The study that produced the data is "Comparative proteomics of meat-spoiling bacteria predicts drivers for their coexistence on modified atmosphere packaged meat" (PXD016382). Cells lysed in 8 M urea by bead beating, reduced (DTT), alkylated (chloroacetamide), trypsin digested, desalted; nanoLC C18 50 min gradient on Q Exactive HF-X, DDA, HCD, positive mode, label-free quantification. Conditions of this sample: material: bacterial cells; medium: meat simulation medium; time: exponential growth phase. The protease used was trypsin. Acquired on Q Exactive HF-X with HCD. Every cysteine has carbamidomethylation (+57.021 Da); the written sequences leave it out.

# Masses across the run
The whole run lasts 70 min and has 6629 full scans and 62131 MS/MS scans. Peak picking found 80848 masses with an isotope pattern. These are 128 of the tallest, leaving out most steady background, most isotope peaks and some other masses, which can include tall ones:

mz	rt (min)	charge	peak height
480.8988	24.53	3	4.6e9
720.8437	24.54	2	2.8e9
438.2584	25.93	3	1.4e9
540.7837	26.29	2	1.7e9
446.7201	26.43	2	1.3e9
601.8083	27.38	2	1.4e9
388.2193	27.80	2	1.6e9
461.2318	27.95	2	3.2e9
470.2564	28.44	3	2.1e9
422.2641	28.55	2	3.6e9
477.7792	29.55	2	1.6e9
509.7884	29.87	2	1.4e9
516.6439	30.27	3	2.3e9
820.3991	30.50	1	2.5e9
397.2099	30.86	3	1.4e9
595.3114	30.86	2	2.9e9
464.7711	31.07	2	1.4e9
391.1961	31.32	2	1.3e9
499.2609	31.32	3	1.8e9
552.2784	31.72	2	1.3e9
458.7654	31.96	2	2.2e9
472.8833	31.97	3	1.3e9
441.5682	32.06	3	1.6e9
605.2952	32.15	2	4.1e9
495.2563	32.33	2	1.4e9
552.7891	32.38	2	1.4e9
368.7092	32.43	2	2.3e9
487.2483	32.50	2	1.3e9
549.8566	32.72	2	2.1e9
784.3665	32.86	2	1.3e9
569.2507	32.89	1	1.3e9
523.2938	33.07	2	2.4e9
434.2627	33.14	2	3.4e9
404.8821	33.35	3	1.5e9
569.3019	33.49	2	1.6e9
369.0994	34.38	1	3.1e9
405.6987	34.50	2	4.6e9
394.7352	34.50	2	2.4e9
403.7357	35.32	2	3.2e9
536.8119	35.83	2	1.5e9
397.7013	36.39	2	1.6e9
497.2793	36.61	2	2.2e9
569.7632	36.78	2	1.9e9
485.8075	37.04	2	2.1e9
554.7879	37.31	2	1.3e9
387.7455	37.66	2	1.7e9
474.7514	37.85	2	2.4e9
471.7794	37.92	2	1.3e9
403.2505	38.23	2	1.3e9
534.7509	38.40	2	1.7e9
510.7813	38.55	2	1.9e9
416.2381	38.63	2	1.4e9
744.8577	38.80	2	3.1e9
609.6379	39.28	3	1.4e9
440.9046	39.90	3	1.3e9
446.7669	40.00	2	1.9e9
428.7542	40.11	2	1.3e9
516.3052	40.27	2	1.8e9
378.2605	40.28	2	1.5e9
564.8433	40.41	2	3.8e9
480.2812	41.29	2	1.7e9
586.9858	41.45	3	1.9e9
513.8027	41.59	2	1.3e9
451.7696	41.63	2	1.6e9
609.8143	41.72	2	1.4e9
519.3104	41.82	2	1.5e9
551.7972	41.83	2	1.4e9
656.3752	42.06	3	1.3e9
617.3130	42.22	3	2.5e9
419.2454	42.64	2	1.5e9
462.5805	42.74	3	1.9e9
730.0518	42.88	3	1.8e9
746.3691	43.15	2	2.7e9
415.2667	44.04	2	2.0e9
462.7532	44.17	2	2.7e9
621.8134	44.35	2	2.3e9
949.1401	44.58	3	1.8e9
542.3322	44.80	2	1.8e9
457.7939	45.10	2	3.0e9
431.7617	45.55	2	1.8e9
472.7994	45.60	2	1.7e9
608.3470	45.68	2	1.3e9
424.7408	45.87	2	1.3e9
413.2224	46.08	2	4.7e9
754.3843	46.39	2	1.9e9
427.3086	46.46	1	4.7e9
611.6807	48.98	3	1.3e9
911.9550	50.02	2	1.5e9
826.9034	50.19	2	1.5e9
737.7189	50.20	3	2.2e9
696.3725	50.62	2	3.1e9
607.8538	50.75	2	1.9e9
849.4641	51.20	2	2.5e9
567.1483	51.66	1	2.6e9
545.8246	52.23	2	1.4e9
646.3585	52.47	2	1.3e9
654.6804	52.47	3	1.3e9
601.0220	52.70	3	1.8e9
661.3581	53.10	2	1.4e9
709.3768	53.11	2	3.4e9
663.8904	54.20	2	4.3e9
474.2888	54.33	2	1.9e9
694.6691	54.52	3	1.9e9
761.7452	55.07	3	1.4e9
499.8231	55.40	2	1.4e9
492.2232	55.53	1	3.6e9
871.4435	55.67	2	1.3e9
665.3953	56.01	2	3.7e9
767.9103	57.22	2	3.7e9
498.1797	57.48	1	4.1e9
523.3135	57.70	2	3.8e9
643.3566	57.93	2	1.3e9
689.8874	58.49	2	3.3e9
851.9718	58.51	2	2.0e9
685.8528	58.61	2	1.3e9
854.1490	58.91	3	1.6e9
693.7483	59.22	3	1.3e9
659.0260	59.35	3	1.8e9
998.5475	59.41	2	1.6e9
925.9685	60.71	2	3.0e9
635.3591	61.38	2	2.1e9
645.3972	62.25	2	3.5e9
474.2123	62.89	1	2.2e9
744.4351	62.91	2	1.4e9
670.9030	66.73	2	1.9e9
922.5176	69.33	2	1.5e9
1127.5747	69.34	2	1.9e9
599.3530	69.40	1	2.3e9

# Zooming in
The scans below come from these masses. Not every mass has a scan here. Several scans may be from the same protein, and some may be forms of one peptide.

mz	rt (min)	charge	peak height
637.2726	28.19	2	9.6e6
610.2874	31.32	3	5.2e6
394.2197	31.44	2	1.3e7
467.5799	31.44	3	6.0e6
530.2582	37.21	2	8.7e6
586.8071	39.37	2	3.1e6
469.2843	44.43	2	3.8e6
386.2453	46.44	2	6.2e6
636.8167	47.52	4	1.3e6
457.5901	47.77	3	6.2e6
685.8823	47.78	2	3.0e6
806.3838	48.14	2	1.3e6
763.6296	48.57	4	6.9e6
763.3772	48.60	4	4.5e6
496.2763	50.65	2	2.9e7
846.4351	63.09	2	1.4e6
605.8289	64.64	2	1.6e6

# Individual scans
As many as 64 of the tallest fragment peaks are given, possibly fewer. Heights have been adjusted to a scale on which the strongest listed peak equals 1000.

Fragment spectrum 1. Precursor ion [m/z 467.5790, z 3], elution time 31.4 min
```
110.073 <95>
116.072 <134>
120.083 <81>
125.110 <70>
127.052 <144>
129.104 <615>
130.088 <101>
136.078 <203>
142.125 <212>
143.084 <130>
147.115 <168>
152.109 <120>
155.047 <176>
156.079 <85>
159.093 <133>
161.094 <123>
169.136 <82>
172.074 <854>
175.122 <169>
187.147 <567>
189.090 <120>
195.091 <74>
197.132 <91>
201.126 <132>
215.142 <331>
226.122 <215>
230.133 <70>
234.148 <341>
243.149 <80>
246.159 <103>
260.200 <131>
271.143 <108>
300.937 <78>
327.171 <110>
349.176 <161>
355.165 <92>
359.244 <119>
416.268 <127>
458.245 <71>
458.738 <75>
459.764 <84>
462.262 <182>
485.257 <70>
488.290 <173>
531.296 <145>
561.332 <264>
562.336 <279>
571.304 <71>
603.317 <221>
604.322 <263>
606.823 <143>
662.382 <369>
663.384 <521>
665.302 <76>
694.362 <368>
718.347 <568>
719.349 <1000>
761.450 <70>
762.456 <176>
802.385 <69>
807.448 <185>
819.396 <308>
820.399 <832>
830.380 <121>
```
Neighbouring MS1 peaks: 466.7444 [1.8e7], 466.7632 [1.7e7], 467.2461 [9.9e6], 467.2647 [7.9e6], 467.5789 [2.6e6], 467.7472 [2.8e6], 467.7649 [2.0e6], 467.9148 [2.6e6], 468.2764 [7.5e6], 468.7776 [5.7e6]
Interpreted peaks: 147.115 [y1 +K], 260.200 [y2 +I], 485.257 [y8^2+], 571.304 [y10^2+ +AT], 606.823 [y11^2+ +A], 189.090 [b2 +ST], 129.104 [y1-18], 130.088 [y1-17], 161.094 [a2], 110.073 [H immonium]
Match: STAATHSDQLEIK
Posterior probability: 90%
Alternative assignments: nothing close

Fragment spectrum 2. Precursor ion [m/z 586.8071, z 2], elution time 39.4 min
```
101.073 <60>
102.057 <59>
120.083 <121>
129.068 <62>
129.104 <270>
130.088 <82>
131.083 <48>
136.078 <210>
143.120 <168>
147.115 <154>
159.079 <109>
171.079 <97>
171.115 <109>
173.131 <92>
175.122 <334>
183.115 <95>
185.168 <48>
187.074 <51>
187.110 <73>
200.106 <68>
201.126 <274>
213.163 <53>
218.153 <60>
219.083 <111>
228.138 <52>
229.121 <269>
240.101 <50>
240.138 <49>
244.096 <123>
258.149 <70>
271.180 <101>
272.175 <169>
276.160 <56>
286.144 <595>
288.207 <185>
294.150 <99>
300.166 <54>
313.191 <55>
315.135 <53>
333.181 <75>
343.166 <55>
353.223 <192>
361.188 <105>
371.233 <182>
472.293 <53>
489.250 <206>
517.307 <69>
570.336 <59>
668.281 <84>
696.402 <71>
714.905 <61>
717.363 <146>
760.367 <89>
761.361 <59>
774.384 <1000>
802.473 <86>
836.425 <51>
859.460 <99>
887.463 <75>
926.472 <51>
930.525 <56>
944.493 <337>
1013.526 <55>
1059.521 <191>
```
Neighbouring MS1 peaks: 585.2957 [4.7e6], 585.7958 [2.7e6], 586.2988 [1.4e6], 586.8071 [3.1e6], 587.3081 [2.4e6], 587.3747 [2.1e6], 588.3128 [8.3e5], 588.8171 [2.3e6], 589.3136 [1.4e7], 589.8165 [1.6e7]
Interpreted peaks: 175.122 [y1 +R], 361.188 [y3 +AD], 489.250 [y4 +Q], 717.363 [y6 +EV], 774.384 [y7 +G], 887.463 [y8 +L], 944.493 [y9 +G], 1059.521 [y10 +D], 229.121 [b2 +LD], 286.144 [b3 +G], 201.126 [a2], 258.149 [a3], 143.120 [internal GL-28], 159.079 [internal GE-28], 171.115 [internal GL], 187.074 [internal GE], 200.106 [internal QA], 228.138 [internal VQ], 315.135 [internal QAD], 343.166 [internal DGLG], 101.073 [Q immonium], 102.057 [E immonium]
Match: LDGLGEVQADR
Posterior probability: 99%
Alternative assignments: nothing close

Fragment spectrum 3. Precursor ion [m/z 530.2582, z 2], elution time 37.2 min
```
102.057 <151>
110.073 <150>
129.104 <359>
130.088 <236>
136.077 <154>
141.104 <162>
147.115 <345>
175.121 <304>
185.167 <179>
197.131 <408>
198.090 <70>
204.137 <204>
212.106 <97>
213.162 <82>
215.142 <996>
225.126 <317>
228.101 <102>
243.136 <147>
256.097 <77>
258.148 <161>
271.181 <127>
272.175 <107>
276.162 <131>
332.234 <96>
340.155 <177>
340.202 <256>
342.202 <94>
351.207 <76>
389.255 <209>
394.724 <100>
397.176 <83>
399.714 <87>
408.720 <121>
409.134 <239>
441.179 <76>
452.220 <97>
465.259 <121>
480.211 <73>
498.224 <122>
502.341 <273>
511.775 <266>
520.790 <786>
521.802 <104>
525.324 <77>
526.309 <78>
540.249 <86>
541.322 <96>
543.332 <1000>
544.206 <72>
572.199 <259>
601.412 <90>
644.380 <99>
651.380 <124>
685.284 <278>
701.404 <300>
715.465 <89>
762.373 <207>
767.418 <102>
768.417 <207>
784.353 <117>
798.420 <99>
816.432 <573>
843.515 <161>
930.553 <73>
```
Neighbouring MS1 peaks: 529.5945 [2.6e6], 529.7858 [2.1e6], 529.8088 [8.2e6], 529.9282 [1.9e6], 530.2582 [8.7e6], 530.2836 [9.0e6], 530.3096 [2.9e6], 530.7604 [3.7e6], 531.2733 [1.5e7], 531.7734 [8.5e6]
Interpreted peaks: 147.115 [y1 +K], 276.162 [y2 +E], 651.380 [y5 +YLV], 394.724 [y6^2+ +H], 409.134 [b3 +CQ(-nh3)H], 572.199 [b4 +Y], 685.284 [b5 +L], 784.353 [b6 +V], 129.104 [y1-18], 130.088 [y1-17], 258.148 [y2-18], 544.206 [a4], 102.057 [E immonium], 110.073 [H immonium], 136.077 [Y immonium]
Match: CQ(-nh3)HYLVEK
Posterior probability: 90%
Alternative assignments: nothing close

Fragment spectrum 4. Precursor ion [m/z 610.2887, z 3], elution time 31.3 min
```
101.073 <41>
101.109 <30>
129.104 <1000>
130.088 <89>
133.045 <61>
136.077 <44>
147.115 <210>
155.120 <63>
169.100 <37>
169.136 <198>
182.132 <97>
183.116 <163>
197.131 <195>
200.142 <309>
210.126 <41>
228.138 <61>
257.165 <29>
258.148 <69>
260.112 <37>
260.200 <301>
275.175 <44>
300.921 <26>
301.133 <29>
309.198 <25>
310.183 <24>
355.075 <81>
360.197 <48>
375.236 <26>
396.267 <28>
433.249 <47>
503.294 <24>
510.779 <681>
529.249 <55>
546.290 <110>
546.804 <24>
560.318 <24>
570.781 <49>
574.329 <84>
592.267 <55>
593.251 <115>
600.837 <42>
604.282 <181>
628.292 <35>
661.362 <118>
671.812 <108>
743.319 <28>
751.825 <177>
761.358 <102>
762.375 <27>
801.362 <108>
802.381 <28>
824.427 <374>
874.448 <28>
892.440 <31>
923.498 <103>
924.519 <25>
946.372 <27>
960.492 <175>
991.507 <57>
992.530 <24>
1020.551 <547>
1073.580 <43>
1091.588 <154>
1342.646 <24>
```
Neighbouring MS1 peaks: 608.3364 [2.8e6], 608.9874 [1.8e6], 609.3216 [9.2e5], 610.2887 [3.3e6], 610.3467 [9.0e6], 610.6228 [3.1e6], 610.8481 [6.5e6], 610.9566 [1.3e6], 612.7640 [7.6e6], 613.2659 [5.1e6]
Interpreted peaks: 147.115 [y1 +K], 275.175 [y2 +Q], 574.329 [y5 +EAV], 433.249 [y7^2+ +YK], 570.781 [y9^2+ +CD], 628.292 [y10^2+ +D], 671.812 [y11^2+ +S], 751.825 [y12^2+ +C], 801.362 [y13^2+ +V], 228.138 [b2 +QV], 129.104 [y1-18], 130.088 [y1-17], 257.165 [y2-18], 258.148 [y2-17], 743.319 [y12-17^2+], 210.126 [b2-18], 309.198 [b3-18], 310.183 [b3-17], 101.073 [a1], 200.142 [a2], 604.282 [parent-18^3+], 101.109 [K immonium], 133.045 [C(cam) immonium], 136.077 [Y immonium]
Match: QVVCSDCDYKEAVQK
Posterior probability: 99%
Alternative assignments: nothing close

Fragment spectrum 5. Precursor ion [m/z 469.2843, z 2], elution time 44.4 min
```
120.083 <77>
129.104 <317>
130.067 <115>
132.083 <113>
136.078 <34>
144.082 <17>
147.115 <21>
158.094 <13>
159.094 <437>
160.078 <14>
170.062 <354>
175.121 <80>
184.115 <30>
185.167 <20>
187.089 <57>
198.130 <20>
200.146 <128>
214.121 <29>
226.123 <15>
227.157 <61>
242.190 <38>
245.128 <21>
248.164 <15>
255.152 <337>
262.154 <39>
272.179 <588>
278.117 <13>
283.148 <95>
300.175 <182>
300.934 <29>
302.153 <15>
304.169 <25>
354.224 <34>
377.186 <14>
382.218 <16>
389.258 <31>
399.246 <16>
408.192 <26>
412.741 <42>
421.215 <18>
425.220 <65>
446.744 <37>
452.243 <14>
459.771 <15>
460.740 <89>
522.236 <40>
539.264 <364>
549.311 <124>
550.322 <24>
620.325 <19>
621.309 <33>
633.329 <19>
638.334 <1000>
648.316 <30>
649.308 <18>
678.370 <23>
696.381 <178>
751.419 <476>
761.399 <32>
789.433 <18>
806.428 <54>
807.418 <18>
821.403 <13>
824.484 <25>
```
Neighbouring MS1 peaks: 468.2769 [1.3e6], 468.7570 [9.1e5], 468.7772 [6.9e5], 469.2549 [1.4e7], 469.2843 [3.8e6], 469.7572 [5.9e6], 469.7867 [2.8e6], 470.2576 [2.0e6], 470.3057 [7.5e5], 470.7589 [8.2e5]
Interpreted peaks: 147.115 [y1 +K], 248.164 [y2 +T], 549.311 [y5 +PGF], 696.381 [y6 +F], 824.484 [y7 +K], 412.741 [y7^2+], 242.190 [b2 +IK], 389.258 [b3 +F], 129.104 [y1-18], 678.370 [y6-18], 120.083 [F immonium]
Match: IKFPGFTK
Posterior probability: 90%
Alternative assignments: nothing close
Likely co-fragmented peptide: WLVNYSR (2+, m/z 469.25): 175.121 [y1], 262.154 [y2], 300.175 [b2], 399.246 [b3], 425.220 [y3], 539.264 [y4], 638.334 [y5], 751.419 [y6]

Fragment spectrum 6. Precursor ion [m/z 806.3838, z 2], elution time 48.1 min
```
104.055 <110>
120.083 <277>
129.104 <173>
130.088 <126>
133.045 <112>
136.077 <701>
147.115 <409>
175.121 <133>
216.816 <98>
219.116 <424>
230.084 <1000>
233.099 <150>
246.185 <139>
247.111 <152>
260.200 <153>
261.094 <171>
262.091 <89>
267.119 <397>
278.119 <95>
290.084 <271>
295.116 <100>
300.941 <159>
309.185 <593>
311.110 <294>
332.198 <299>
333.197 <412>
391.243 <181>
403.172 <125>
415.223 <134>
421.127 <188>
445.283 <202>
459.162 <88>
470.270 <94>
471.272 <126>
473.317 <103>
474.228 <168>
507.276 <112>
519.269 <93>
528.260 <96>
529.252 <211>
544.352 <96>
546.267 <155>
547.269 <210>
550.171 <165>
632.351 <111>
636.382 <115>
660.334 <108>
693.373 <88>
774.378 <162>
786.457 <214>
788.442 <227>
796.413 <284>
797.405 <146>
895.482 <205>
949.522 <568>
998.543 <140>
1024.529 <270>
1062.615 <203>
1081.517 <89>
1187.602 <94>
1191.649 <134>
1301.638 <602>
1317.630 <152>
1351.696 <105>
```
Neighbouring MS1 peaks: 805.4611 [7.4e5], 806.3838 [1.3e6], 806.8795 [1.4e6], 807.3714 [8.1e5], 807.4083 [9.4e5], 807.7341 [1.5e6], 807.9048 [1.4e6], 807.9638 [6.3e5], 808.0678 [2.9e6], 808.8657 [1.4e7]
Interpreted peaks: 147.115 [y1 +K], 332.198 [y3 +GQ], 445.283 [y4 +L], 544.352 [y5 +V], 786.457 [y7 +NQ], 949.522 [y8 +Y], 1062.615 [y9 +I], 1191.649 [y10 +E], 1351.696 [y11 +C], 261.094 [b2 +ME], 421.127 [b3 +C], 550.171 [b4 +E], 129.104 [y1-18], 130.088 [y1-17], 233.099 [a2], 403.172 [internal CEI], 104.055 [M immonium], 133.045 [C(cam) immonium], 136.077 [Y immonium]
Match: MECEIYNQVLGQK
Posterior probability: 90%
Alternative assignments: nothing close
Likely co-fragmented peptide: YM(ox)GGYEVCYNLVK (2+, m/z 806.37): 246.185 [y2], 311.110 [b2], 473.317 [y4], 636.382 [y5], 796.413 [y6], 895.482 [y7], 1024.529 [y8], 1301.638 [y11]

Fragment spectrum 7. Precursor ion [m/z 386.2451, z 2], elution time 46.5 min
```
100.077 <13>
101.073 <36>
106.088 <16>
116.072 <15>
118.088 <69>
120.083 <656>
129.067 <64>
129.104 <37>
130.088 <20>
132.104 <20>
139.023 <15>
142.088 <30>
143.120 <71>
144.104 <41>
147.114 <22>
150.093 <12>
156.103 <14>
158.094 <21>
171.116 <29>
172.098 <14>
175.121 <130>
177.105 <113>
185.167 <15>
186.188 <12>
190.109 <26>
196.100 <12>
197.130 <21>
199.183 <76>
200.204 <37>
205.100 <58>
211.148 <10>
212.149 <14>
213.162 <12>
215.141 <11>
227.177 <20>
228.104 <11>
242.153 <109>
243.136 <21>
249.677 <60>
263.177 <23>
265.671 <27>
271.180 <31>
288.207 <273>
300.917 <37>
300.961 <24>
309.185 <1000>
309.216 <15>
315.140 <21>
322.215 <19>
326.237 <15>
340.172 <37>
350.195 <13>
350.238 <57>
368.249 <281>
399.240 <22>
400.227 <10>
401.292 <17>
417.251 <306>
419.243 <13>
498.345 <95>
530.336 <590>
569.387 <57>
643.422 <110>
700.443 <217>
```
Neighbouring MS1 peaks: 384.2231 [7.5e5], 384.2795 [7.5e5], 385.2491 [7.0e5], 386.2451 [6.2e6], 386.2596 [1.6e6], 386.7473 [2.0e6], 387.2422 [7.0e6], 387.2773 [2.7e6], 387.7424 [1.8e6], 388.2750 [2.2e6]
Interpreted peaks: 175.121 [y1 +R], 288.207 [y2 +L], 417.251 [y3 +E], 530.336 [y4 +L], 265.671 [y4^2+], 643.422 [y5 +L], 322.215 [y5^2+], 700.443 [y6 +G], 129.067 [b2 +AG], 242.153 [b3 +L], 158.094 [y1-17], 271.180 [y2-17], 399.240 [y3-18], 400.227 [y3-17], 101.073 [a2]
Match: AGLLELR
Posterior probability: 95%
Alternative assignments: nothing close

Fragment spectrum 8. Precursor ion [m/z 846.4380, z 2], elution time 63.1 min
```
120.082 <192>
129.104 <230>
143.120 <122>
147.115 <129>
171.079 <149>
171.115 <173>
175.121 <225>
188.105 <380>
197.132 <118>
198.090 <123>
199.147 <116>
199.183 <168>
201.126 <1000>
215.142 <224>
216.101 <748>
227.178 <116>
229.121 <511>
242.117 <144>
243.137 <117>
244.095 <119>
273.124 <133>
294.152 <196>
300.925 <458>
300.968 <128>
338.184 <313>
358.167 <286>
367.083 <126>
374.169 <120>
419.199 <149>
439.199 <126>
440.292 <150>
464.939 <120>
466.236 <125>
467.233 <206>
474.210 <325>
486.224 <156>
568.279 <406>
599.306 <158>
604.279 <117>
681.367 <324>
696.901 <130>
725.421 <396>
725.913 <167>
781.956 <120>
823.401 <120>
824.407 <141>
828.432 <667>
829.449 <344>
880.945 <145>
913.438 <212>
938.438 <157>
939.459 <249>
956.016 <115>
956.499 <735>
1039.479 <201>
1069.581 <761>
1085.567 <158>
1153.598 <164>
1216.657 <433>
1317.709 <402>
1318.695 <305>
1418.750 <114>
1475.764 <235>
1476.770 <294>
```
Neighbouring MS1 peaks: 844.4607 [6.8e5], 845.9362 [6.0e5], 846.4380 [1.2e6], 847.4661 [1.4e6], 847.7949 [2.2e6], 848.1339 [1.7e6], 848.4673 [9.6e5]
Interpreted peaks: 175.121 [y1 +R], 338.184 [y2 +Y], 467.233 [y3 +E], 568.279 [y4 +T], 681.367 [y5 +L], 828.432 [y6 +F], 956.499 [y7 +Q], 1069.581 [y8 +I], 1216.657 [y9 +F], 1317.709 [y10 +T], 1418.750 [y11 +T], 1475.764 [y12 +G], 216.101 [b2 +NT], 273.124 [b3 +G], 374.169 [b4 +T], 939.459 [y7-17], 198.090 [b2-18], 604.279 [b6-18], 188.105 [a2], 197.132 [internal LT-18], 215.142 [internal LT], 120.082 [F immonium], 1476.770 [y12 iso1]
Match: NTGTTFIQFLTEYR selected as M+1
Posterior probability: 99%
Alternative assignments: nothing close

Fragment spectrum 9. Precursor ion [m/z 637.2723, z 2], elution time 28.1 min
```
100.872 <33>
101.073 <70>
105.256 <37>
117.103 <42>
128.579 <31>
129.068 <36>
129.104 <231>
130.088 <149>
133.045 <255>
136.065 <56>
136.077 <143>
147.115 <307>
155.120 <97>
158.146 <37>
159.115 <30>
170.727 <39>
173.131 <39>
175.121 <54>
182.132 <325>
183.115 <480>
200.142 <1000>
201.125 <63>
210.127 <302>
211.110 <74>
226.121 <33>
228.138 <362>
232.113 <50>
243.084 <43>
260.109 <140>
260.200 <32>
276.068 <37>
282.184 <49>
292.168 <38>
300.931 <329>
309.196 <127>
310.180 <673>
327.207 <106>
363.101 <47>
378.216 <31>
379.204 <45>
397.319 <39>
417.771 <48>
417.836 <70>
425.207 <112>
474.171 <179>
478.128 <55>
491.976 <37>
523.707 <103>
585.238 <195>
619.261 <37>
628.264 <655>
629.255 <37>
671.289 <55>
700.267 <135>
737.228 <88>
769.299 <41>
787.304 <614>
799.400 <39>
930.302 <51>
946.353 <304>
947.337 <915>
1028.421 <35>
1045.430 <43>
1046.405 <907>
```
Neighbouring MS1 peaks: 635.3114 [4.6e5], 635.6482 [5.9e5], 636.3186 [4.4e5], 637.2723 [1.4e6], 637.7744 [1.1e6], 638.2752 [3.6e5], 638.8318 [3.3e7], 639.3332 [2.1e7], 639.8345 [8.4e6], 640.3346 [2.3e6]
Relative to scan 4, this peptide measures about 555.31 Da lighter. Shared peaks include scan 4's b2 and y1. Moved by the same mass, divided by the ion's charge: that scan's y12^2+ to 474.171 (y7^2+ here), y13^2+ to 523.707 (y8^2+ here).
Interpreted peaks: 147.115 [y1 +K], 310.180 [y2 +Y], 425.207 [y3 +D], 585.238 [y4 +C], 700.267 [y5 +D], 787.304 [y6 +S], 947.337 [y7 +C], 474.171 [y7^2+], 1046.405 [y8 +V], 523.707 [y8^2+], 228.138 [b2 +QV], 327.207 [b3 +V], 129.104 [y1-18], 130.088 [y1-17], 292.168 [y2-18], 769.299 [y6-18], 930.302 [y7-17], 210.127 [b2-18], 211.110 [b2-17], 309.196 [b3-18], 671.289 [b6-18], 946.353 [b8-18], 101.073 [a1], 200.142 [a2], 628.264 [parent-18^2+], 232.113 [internal VC-28], 260.109 [internal VC], 276.068 [internal DC], 363.101 [internal CSD], 478.128 [internal SDCD], 133.045 [C(cam) immonium], 136.077 [Y immonium]
Match: QVVCSDCDYK
Posterior probability: 99%
Alternative assignments: nothing close

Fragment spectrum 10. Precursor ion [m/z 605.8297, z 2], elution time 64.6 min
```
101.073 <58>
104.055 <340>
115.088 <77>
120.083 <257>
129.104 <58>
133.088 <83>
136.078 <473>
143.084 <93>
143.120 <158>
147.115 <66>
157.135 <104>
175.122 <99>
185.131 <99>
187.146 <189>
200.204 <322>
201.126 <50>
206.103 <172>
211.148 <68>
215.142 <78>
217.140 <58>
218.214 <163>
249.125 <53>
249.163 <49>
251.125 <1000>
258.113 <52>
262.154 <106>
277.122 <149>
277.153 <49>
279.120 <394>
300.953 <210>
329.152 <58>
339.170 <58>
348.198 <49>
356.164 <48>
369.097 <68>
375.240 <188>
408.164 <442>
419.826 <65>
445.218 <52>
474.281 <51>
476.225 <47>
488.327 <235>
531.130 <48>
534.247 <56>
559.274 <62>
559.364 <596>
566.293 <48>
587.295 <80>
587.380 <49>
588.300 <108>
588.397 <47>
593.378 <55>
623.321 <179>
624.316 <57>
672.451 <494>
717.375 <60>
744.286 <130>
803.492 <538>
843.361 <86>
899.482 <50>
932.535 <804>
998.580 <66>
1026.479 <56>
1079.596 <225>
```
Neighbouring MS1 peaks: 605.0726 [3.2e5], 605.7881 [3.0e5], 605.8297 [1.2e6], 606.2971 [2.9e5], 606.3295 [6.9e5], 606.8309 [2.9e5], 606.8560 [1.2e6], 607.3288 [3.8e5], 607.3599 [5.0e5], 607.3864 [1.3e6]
Interpreted peaks: 175.122 [y1 +R], 262.154 [y2 +S], 375.240 [y3 +L], 488.327 [y4 +I], 559.364 [y5 +A], 672.451 [y6 +L], 803.492 [y7 +M], 932.535 [y8 +E], 1079.596 [y9 +F], 279.120 [b2 +MF], 408.164 [b3 +E], 251.125 [a2], 157.135 [internal LA-28], 185.131 [internal LA], 201.126 [internal LS], 249.125 [internal FE-28], 277.122 [internal FE], 445.218 [internal EMLA], 104.055 [M immonium], 120.083 [F immonium]
Match: MFEMLAILSR
Posterior probability: 99%
Alternative assignments: nothing close

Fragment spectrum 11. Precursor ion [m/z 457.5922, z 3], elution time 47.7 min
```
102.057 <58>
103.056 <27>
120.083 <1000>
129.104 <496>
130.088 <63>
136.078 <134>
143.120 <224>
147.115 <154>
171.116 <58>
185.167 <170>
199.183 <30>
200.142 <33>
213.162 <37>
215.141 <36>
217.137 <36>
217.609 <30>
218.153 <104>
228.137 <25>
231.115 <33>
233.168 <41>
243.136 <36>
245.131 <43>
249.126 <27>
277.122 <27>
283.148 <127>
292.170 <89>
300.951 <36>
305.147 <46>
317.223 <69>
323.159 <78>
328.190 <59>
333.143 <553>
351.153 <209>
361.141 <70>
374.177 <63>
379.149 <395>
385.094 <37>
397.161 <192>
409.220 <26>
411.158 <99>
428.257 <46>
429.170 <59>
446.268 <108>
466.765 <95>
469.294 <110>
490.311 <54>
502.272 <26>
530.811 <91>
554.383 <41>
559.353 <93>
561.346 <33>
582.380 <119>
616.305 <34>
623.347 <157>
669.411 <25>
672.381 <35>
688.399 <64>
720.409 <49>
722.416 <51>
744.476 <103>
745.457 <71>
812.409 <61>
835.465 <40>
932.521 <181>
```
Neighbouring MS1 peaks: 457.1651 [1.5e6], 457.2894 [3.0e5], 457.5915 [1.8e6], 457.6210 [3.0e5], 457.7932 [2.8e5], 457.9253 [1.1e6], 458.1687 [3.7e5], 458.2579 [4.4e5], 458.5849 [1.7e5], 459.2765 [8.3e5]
Interpreted peaks: 147.115 [y1 +K], 218.153 [y2 +A], 317.223 [y3 +V], 446.268 [y4 +E], 559.353 [y5 +I], 688.399 [y6 +E], 835.465 [y7 +F], 932.521 [y8 +P], 466.765 [y8^2+], 530.811 [y9^2+ +K], 812.409 [b6], 129.104 [y1-18], 130.088 [y1-17], 200.142 [y2-18], 428.257 [y4-18], 283.148 [a2], 374.177 [internal PFE], 502.272 [internal KPFE], 616.305 [internal PFEIE], 102.057 [E immonium], 120.083 [F immonium], 136.078 [Y immonium]
Match: FYKPFEIEVAK
Posterior probability: 99%
Alternative assignments: nothing close
Likely co-fragmented peptide: RLAQLVQAPFVK (3+, m/z 457.29): 469.294 [b4], 490.311 [y4], 561.346 [y5], 582.380 [b5]

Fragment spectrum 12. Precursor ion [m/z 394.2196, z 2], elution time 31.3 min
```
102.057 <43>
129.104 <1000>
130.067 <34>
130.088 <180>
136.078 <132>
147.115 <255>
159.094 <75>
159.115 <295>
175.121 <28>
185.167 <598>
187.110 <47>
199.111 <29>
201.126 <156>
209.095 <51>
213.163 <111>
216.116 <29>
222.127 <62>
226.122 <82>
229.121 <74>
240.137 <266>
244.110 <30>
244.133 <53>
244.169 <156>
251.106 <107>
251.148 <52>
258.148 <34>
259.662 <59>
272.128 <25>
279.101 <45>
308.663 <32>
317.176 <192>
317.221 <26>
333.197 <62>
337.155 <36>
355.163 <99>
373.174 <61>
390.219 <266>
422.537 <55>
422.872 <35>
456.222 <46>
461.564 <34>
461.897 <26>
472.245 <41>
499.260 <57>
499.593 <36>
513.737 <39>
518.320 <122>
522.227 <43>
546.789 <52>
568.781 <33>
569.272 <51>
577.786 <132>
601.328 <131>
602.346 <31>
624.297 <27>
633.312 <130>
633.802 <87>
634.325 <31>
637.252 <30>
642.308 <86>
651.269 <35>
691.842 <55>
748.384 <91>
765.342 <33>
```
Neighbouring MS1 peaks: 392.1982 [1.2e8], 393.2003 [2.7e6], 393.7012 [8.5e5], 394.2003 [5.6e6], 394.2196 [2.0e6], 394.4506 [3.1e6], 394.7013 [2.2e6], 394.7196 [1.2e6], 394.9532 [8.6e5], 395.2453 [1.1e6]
Interpreted peaks: 147.115 [y1 +K], 244.169 [y2 +P], 601.328 [y5 +DIE], 187.110 [b2 +SV], 130.088 [y1-17], 159.115 [a2]
Match: SVDIEPK
Posterior probability: 75%
Alternative assignments: nothing close

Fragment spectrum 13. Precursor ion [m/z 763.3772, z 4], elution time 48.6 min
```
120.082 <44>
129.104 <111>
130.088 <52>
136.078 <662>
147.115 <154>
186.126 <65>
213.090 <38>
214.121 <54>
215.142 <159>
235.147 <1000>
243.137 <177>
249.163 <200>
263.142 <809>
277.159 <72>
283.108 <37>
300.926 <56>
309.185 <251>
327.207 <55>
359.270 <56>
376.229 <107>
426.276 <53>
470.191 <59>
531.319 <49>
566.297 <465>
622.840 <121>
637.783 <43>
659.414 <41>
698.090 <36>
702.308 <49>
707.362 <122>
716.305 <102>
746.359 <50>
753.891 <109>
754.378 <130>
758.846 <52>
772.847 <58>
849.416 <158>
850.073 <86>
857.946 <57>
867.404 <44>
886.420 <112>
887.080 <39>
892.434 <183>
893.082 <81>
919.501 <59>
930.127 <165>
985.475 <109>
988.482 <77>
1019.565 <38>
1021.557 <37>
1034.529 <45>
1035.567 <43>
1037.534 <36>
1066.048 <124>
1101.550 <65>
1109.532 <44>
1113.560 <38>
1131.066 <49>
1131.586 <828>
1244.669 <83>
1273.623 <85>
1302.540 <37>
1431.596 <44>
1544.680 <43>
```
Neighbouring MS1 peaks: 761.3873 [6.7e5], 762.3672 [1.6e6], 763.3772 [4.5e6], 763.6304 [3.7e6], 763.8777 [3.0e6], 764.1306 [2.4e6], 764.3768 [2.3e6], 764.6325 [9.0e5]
Interpreted peaks: 147.115 [y1 +K], 359.270 [y3 +LV], 531.319 [y5 +GD], 659.414 [y6 +K], 919.501 [y8 +ME], 1034.529 [y9 +D], 1131.586 [y10 +P], 566.297 [y10^2+], 1244.669 [y11 +L], 622.840 [y11^2+], 1037.534 [y18^2+], 1066.048 [y19^2+ +G], 1273.623 [y23^2+], 849.416 [y23^3+], 892.434 [y24^3+ +E], 930.127 [y25^3+ +I], 263.142 [b2 +VY], 376.229 [b3 +I], 129.104 [y1-18], 130.088 [y1-17], 1113.560 [y10-18], 235.147 [a2], 186.126 [internal KG], 213.090 [internal PD], 215.142 [internal IE-28], 243.137 [internal IE], 249.163 [internal YI-28], 277.159 [internal YI], 136.078 [Y immonium]
Match: VYIEGNDEGTEEKDNILPDMEKGDLVK
Posterior probability: 99%
Alternative assignments: nothing close

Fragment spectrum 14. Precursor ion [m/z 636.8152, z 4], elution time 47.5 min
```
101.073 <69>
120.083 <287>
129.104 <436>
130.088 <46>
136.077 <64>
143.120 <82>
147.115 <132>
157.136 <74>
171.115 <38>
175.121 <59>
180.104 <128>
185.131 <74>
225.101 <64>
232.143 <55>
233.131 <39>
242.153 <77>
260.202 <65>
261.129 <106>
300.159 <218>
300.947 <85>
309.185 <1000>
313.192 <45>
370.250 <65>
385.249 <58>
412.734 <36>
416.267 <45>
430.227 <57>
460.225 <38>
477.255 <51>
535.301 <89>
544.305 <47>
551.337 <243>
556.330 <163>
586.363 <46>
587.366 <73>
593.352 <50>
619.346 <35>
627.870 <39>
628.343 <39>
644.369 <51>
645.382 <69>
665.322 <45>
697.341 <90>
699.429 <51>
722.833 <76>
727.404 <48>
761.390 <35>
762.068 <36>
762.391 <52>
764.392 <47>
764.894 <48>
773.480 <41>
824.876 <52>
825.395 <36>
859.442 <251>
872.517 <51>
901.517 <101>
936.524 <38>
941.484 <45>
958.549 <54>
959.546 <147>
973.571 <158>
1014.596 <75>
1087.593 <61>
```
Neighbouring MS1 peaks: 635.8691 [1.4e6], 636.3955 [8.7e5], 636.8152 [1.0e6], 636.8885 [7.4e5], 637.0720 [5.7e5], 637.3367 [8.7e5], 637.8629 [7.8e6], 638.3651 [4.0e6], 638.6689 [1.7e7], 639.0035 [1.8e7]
Interpreted peaks: 147.115 [y1 +K], 260.202 [y2 +I], 587.366 [y5 +PMV], 941.484 [y8 +CGH], 665.322 [y11^2+ +CDL], 722.833 [y12^2+ +D], 824.876 [y14^2+ +GF], 242.153 [b2 +IQ], 727.404 [b6], 412.734 [b7^2+ +P], 129.104 [y1-18], 130.088 [y1-17], 101.073 [Q immonium], 120.083 [F immonium]
Match: IQIKDEPAGFDCDLCGHPMVIK selected as M+1
Posterior probability: 90%
Alternative assignments: nothing close

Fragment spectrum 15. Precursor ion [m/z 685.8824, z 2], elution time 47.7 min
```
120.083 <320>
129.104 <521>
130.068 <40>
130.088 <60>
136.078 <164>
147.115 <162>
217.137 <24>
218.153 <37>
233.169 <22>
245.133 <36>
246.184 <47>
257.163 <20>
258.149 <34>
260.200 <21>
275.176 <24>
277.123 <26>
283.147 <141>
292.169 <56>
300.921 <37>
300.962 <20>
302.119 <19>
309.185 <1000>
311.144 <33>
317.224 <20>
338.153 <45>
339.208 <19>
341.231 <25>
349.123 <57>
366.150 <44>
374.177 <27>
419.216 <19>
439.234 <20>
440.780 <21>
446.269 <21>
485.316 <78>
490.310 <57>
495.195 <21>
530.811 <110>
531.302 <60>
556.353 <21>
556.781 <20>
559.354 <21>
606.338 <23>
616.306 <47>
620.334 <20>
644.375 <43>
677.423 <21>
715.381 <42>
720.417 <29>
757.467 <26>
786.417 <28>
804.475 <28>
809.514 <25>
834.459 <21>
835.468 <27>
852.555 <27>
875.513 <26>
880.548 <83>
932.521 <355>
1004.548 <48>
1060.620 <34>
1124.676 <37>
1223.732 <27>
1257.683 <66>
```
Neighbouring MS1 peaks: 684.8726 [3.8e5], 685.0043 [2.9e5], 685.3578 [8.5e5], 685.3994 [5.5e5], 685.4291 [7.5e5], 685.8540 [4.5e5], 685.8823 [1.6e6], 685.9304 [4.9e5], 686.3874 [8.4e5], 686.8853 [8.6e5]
The same neutral mass as scan 11, at another charge and at about the same time. The peaks in common include scan 11's y1, y2, y3, y4, y5, y7, y8 and y9^2+.
Interpreted peaks: 147.115 [y1 +K], 218.153 [y2 +A], 317.224 [y3 +V], 446.269 [y4 +E], 559.354 [y5 +I], 835.468 [y7 +FE], 932.521 [y8 +P], 1060.620 [y9 +K], 530.811 [y9^2+], 311.144 [b2 +FY], 129.104 [y1-18], 130.088 [y1-17], 283.147 [a2], 374.177 [internal PFE], 616.306 [internal PFEIE], 715.381 [internal PFEIEV], 120.083 [F immonium], 136.078 [Y immonium]
Match: FYKPFEIEVAK
Posterior probability: 99%
Alternative assignments: nothing close
Likely co-fragmented peptide: RLAQLVQAPFVK (2+, m/z 685.43): 246.184 [y2], 490.310 [y4], 809.514 [b7], 880.548 [b8], 1124.676 [b10]

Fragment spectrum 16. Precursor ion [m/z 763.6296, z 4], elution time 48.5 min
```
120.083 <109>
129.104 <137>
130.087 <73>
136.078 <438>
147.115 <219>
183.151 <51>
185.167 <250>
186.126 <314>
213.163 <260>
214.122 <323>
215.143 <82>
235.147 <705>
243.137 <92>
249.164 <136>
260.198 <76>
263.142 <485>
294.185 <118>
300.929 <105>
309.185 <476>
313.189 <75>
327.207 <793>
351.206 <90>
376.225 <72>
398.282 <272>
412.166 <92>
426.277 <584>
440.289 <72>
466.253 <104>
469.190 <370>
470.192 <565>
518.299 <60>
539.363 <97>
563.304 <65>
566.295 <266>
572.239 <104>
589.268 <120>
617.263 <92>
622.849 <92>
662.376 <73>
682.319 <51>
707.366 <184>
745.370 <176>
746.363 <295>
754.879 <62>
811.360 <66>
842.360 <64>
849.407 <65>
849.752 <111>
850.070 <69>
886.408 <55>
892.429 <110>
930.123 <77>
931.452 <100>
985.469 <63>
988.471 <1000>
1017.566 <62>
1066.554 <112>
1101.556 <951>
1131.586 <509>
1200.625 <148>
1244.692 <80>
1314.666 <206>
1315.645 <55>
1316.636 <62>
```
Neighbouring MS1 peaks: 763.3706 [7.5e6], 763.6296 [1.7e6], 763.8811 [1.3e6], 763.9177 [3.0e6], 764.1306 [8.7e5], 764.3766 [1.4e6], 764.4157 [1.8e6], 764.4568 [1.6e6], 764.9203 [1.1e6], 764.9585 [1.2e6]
Interpreted peaks: 147.115 [y1 +K], 1131.586 [y10], 566.295 [y10^2+], 849.407 [y23^3+], 892.429 [y24^3+ +E], 930.123 [y25^3+ +I], 263.142 [b2 +VY], 376.225 [b3 +I], 129.104 [y1-18], 130.087 [y1-17], 235.147 [a2], 136.078 [Y immonium]
Match: VYIEGNDEGTEEKDNILPDMEKGDLVK selected as M+1
Posterior probability: 55%
Alternative assignments: nothing close

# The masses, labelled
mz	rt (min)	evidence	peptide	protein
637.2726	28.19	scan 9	QVVCSDCDYK	topA
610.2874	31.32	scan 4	QVVCSDCDYKEAVQK	topA
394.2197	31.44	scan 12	SVDIEPK (uncertain)	topA, if the peptide is right
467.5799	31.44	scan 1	STAATHSDQLEIK	Phage tail family protein (A0AAW9K114)
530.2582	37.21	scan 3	CQ(-nh3)HYLVEK	topA
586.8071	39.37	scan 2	LDGLGEVQADR	Phage tail family protein (A0AAW9K114)
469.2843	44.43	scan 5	IKFPGFTK	topA
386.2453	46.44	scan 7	AGLLELR	Phage tail family protein (A0AAW9K114)
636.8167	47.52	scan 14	IQIKDEPAGFDCDLCGHPMVIK selected as M+1	topA
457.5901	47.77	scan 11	FYKPFEIEVAK	topA
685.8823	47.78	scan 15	FYKPFEIEVAK	topA
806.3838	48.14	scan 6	MECEIYNQVLGQK	Phage tail family protein (A0AAW9K114)
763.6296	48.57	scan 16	VYIEGNDEGTEEKDNILPDMEKGDLVK selected as M+1 (uncertain)	topA, if the peptide is right
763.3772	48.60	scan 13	VYIEGNDEGTEEKDNILPDMEKGDLVK	topA
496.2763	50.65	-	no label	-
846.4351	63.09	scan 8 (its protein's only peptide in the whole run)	NTGTTFIQFLTEYR selected as M+1	AraC family transcriptional regulator (A0AAW9JV71) (rests on one peptide)
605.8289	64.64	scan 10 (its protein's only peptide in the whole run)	MFEMLAILSR	AraC family transcriptional regulator (A0AAW9JV71) (rests on one peptide)

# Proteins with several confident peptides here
- Scans 1, 2, 6 and 7: 4 peptides of Phage tail family protein (RAK27_06030, A0AAW9K114). These scans cover residues 1-13, 39-49, 100-106 and 292-304 of its 314 residues.
- Scans 3, 4, 5, 9, 11, 13, 14 and 15: 7 peptides of DNA topoisomerase 1 (topA, A0AAW9K402). These scans cover residues 410-444, 551-561, 569-590, 664-671 and 678-692 of its 692 residues. Scans 12 and 16 may belong here too.
- Scans 8 and 10: 2 peptides of AraC family transcriptional regulator (RAK27_01735, A0AAW9JV71). These scans cover residues 151-160 and 226-239 of its 292 residues.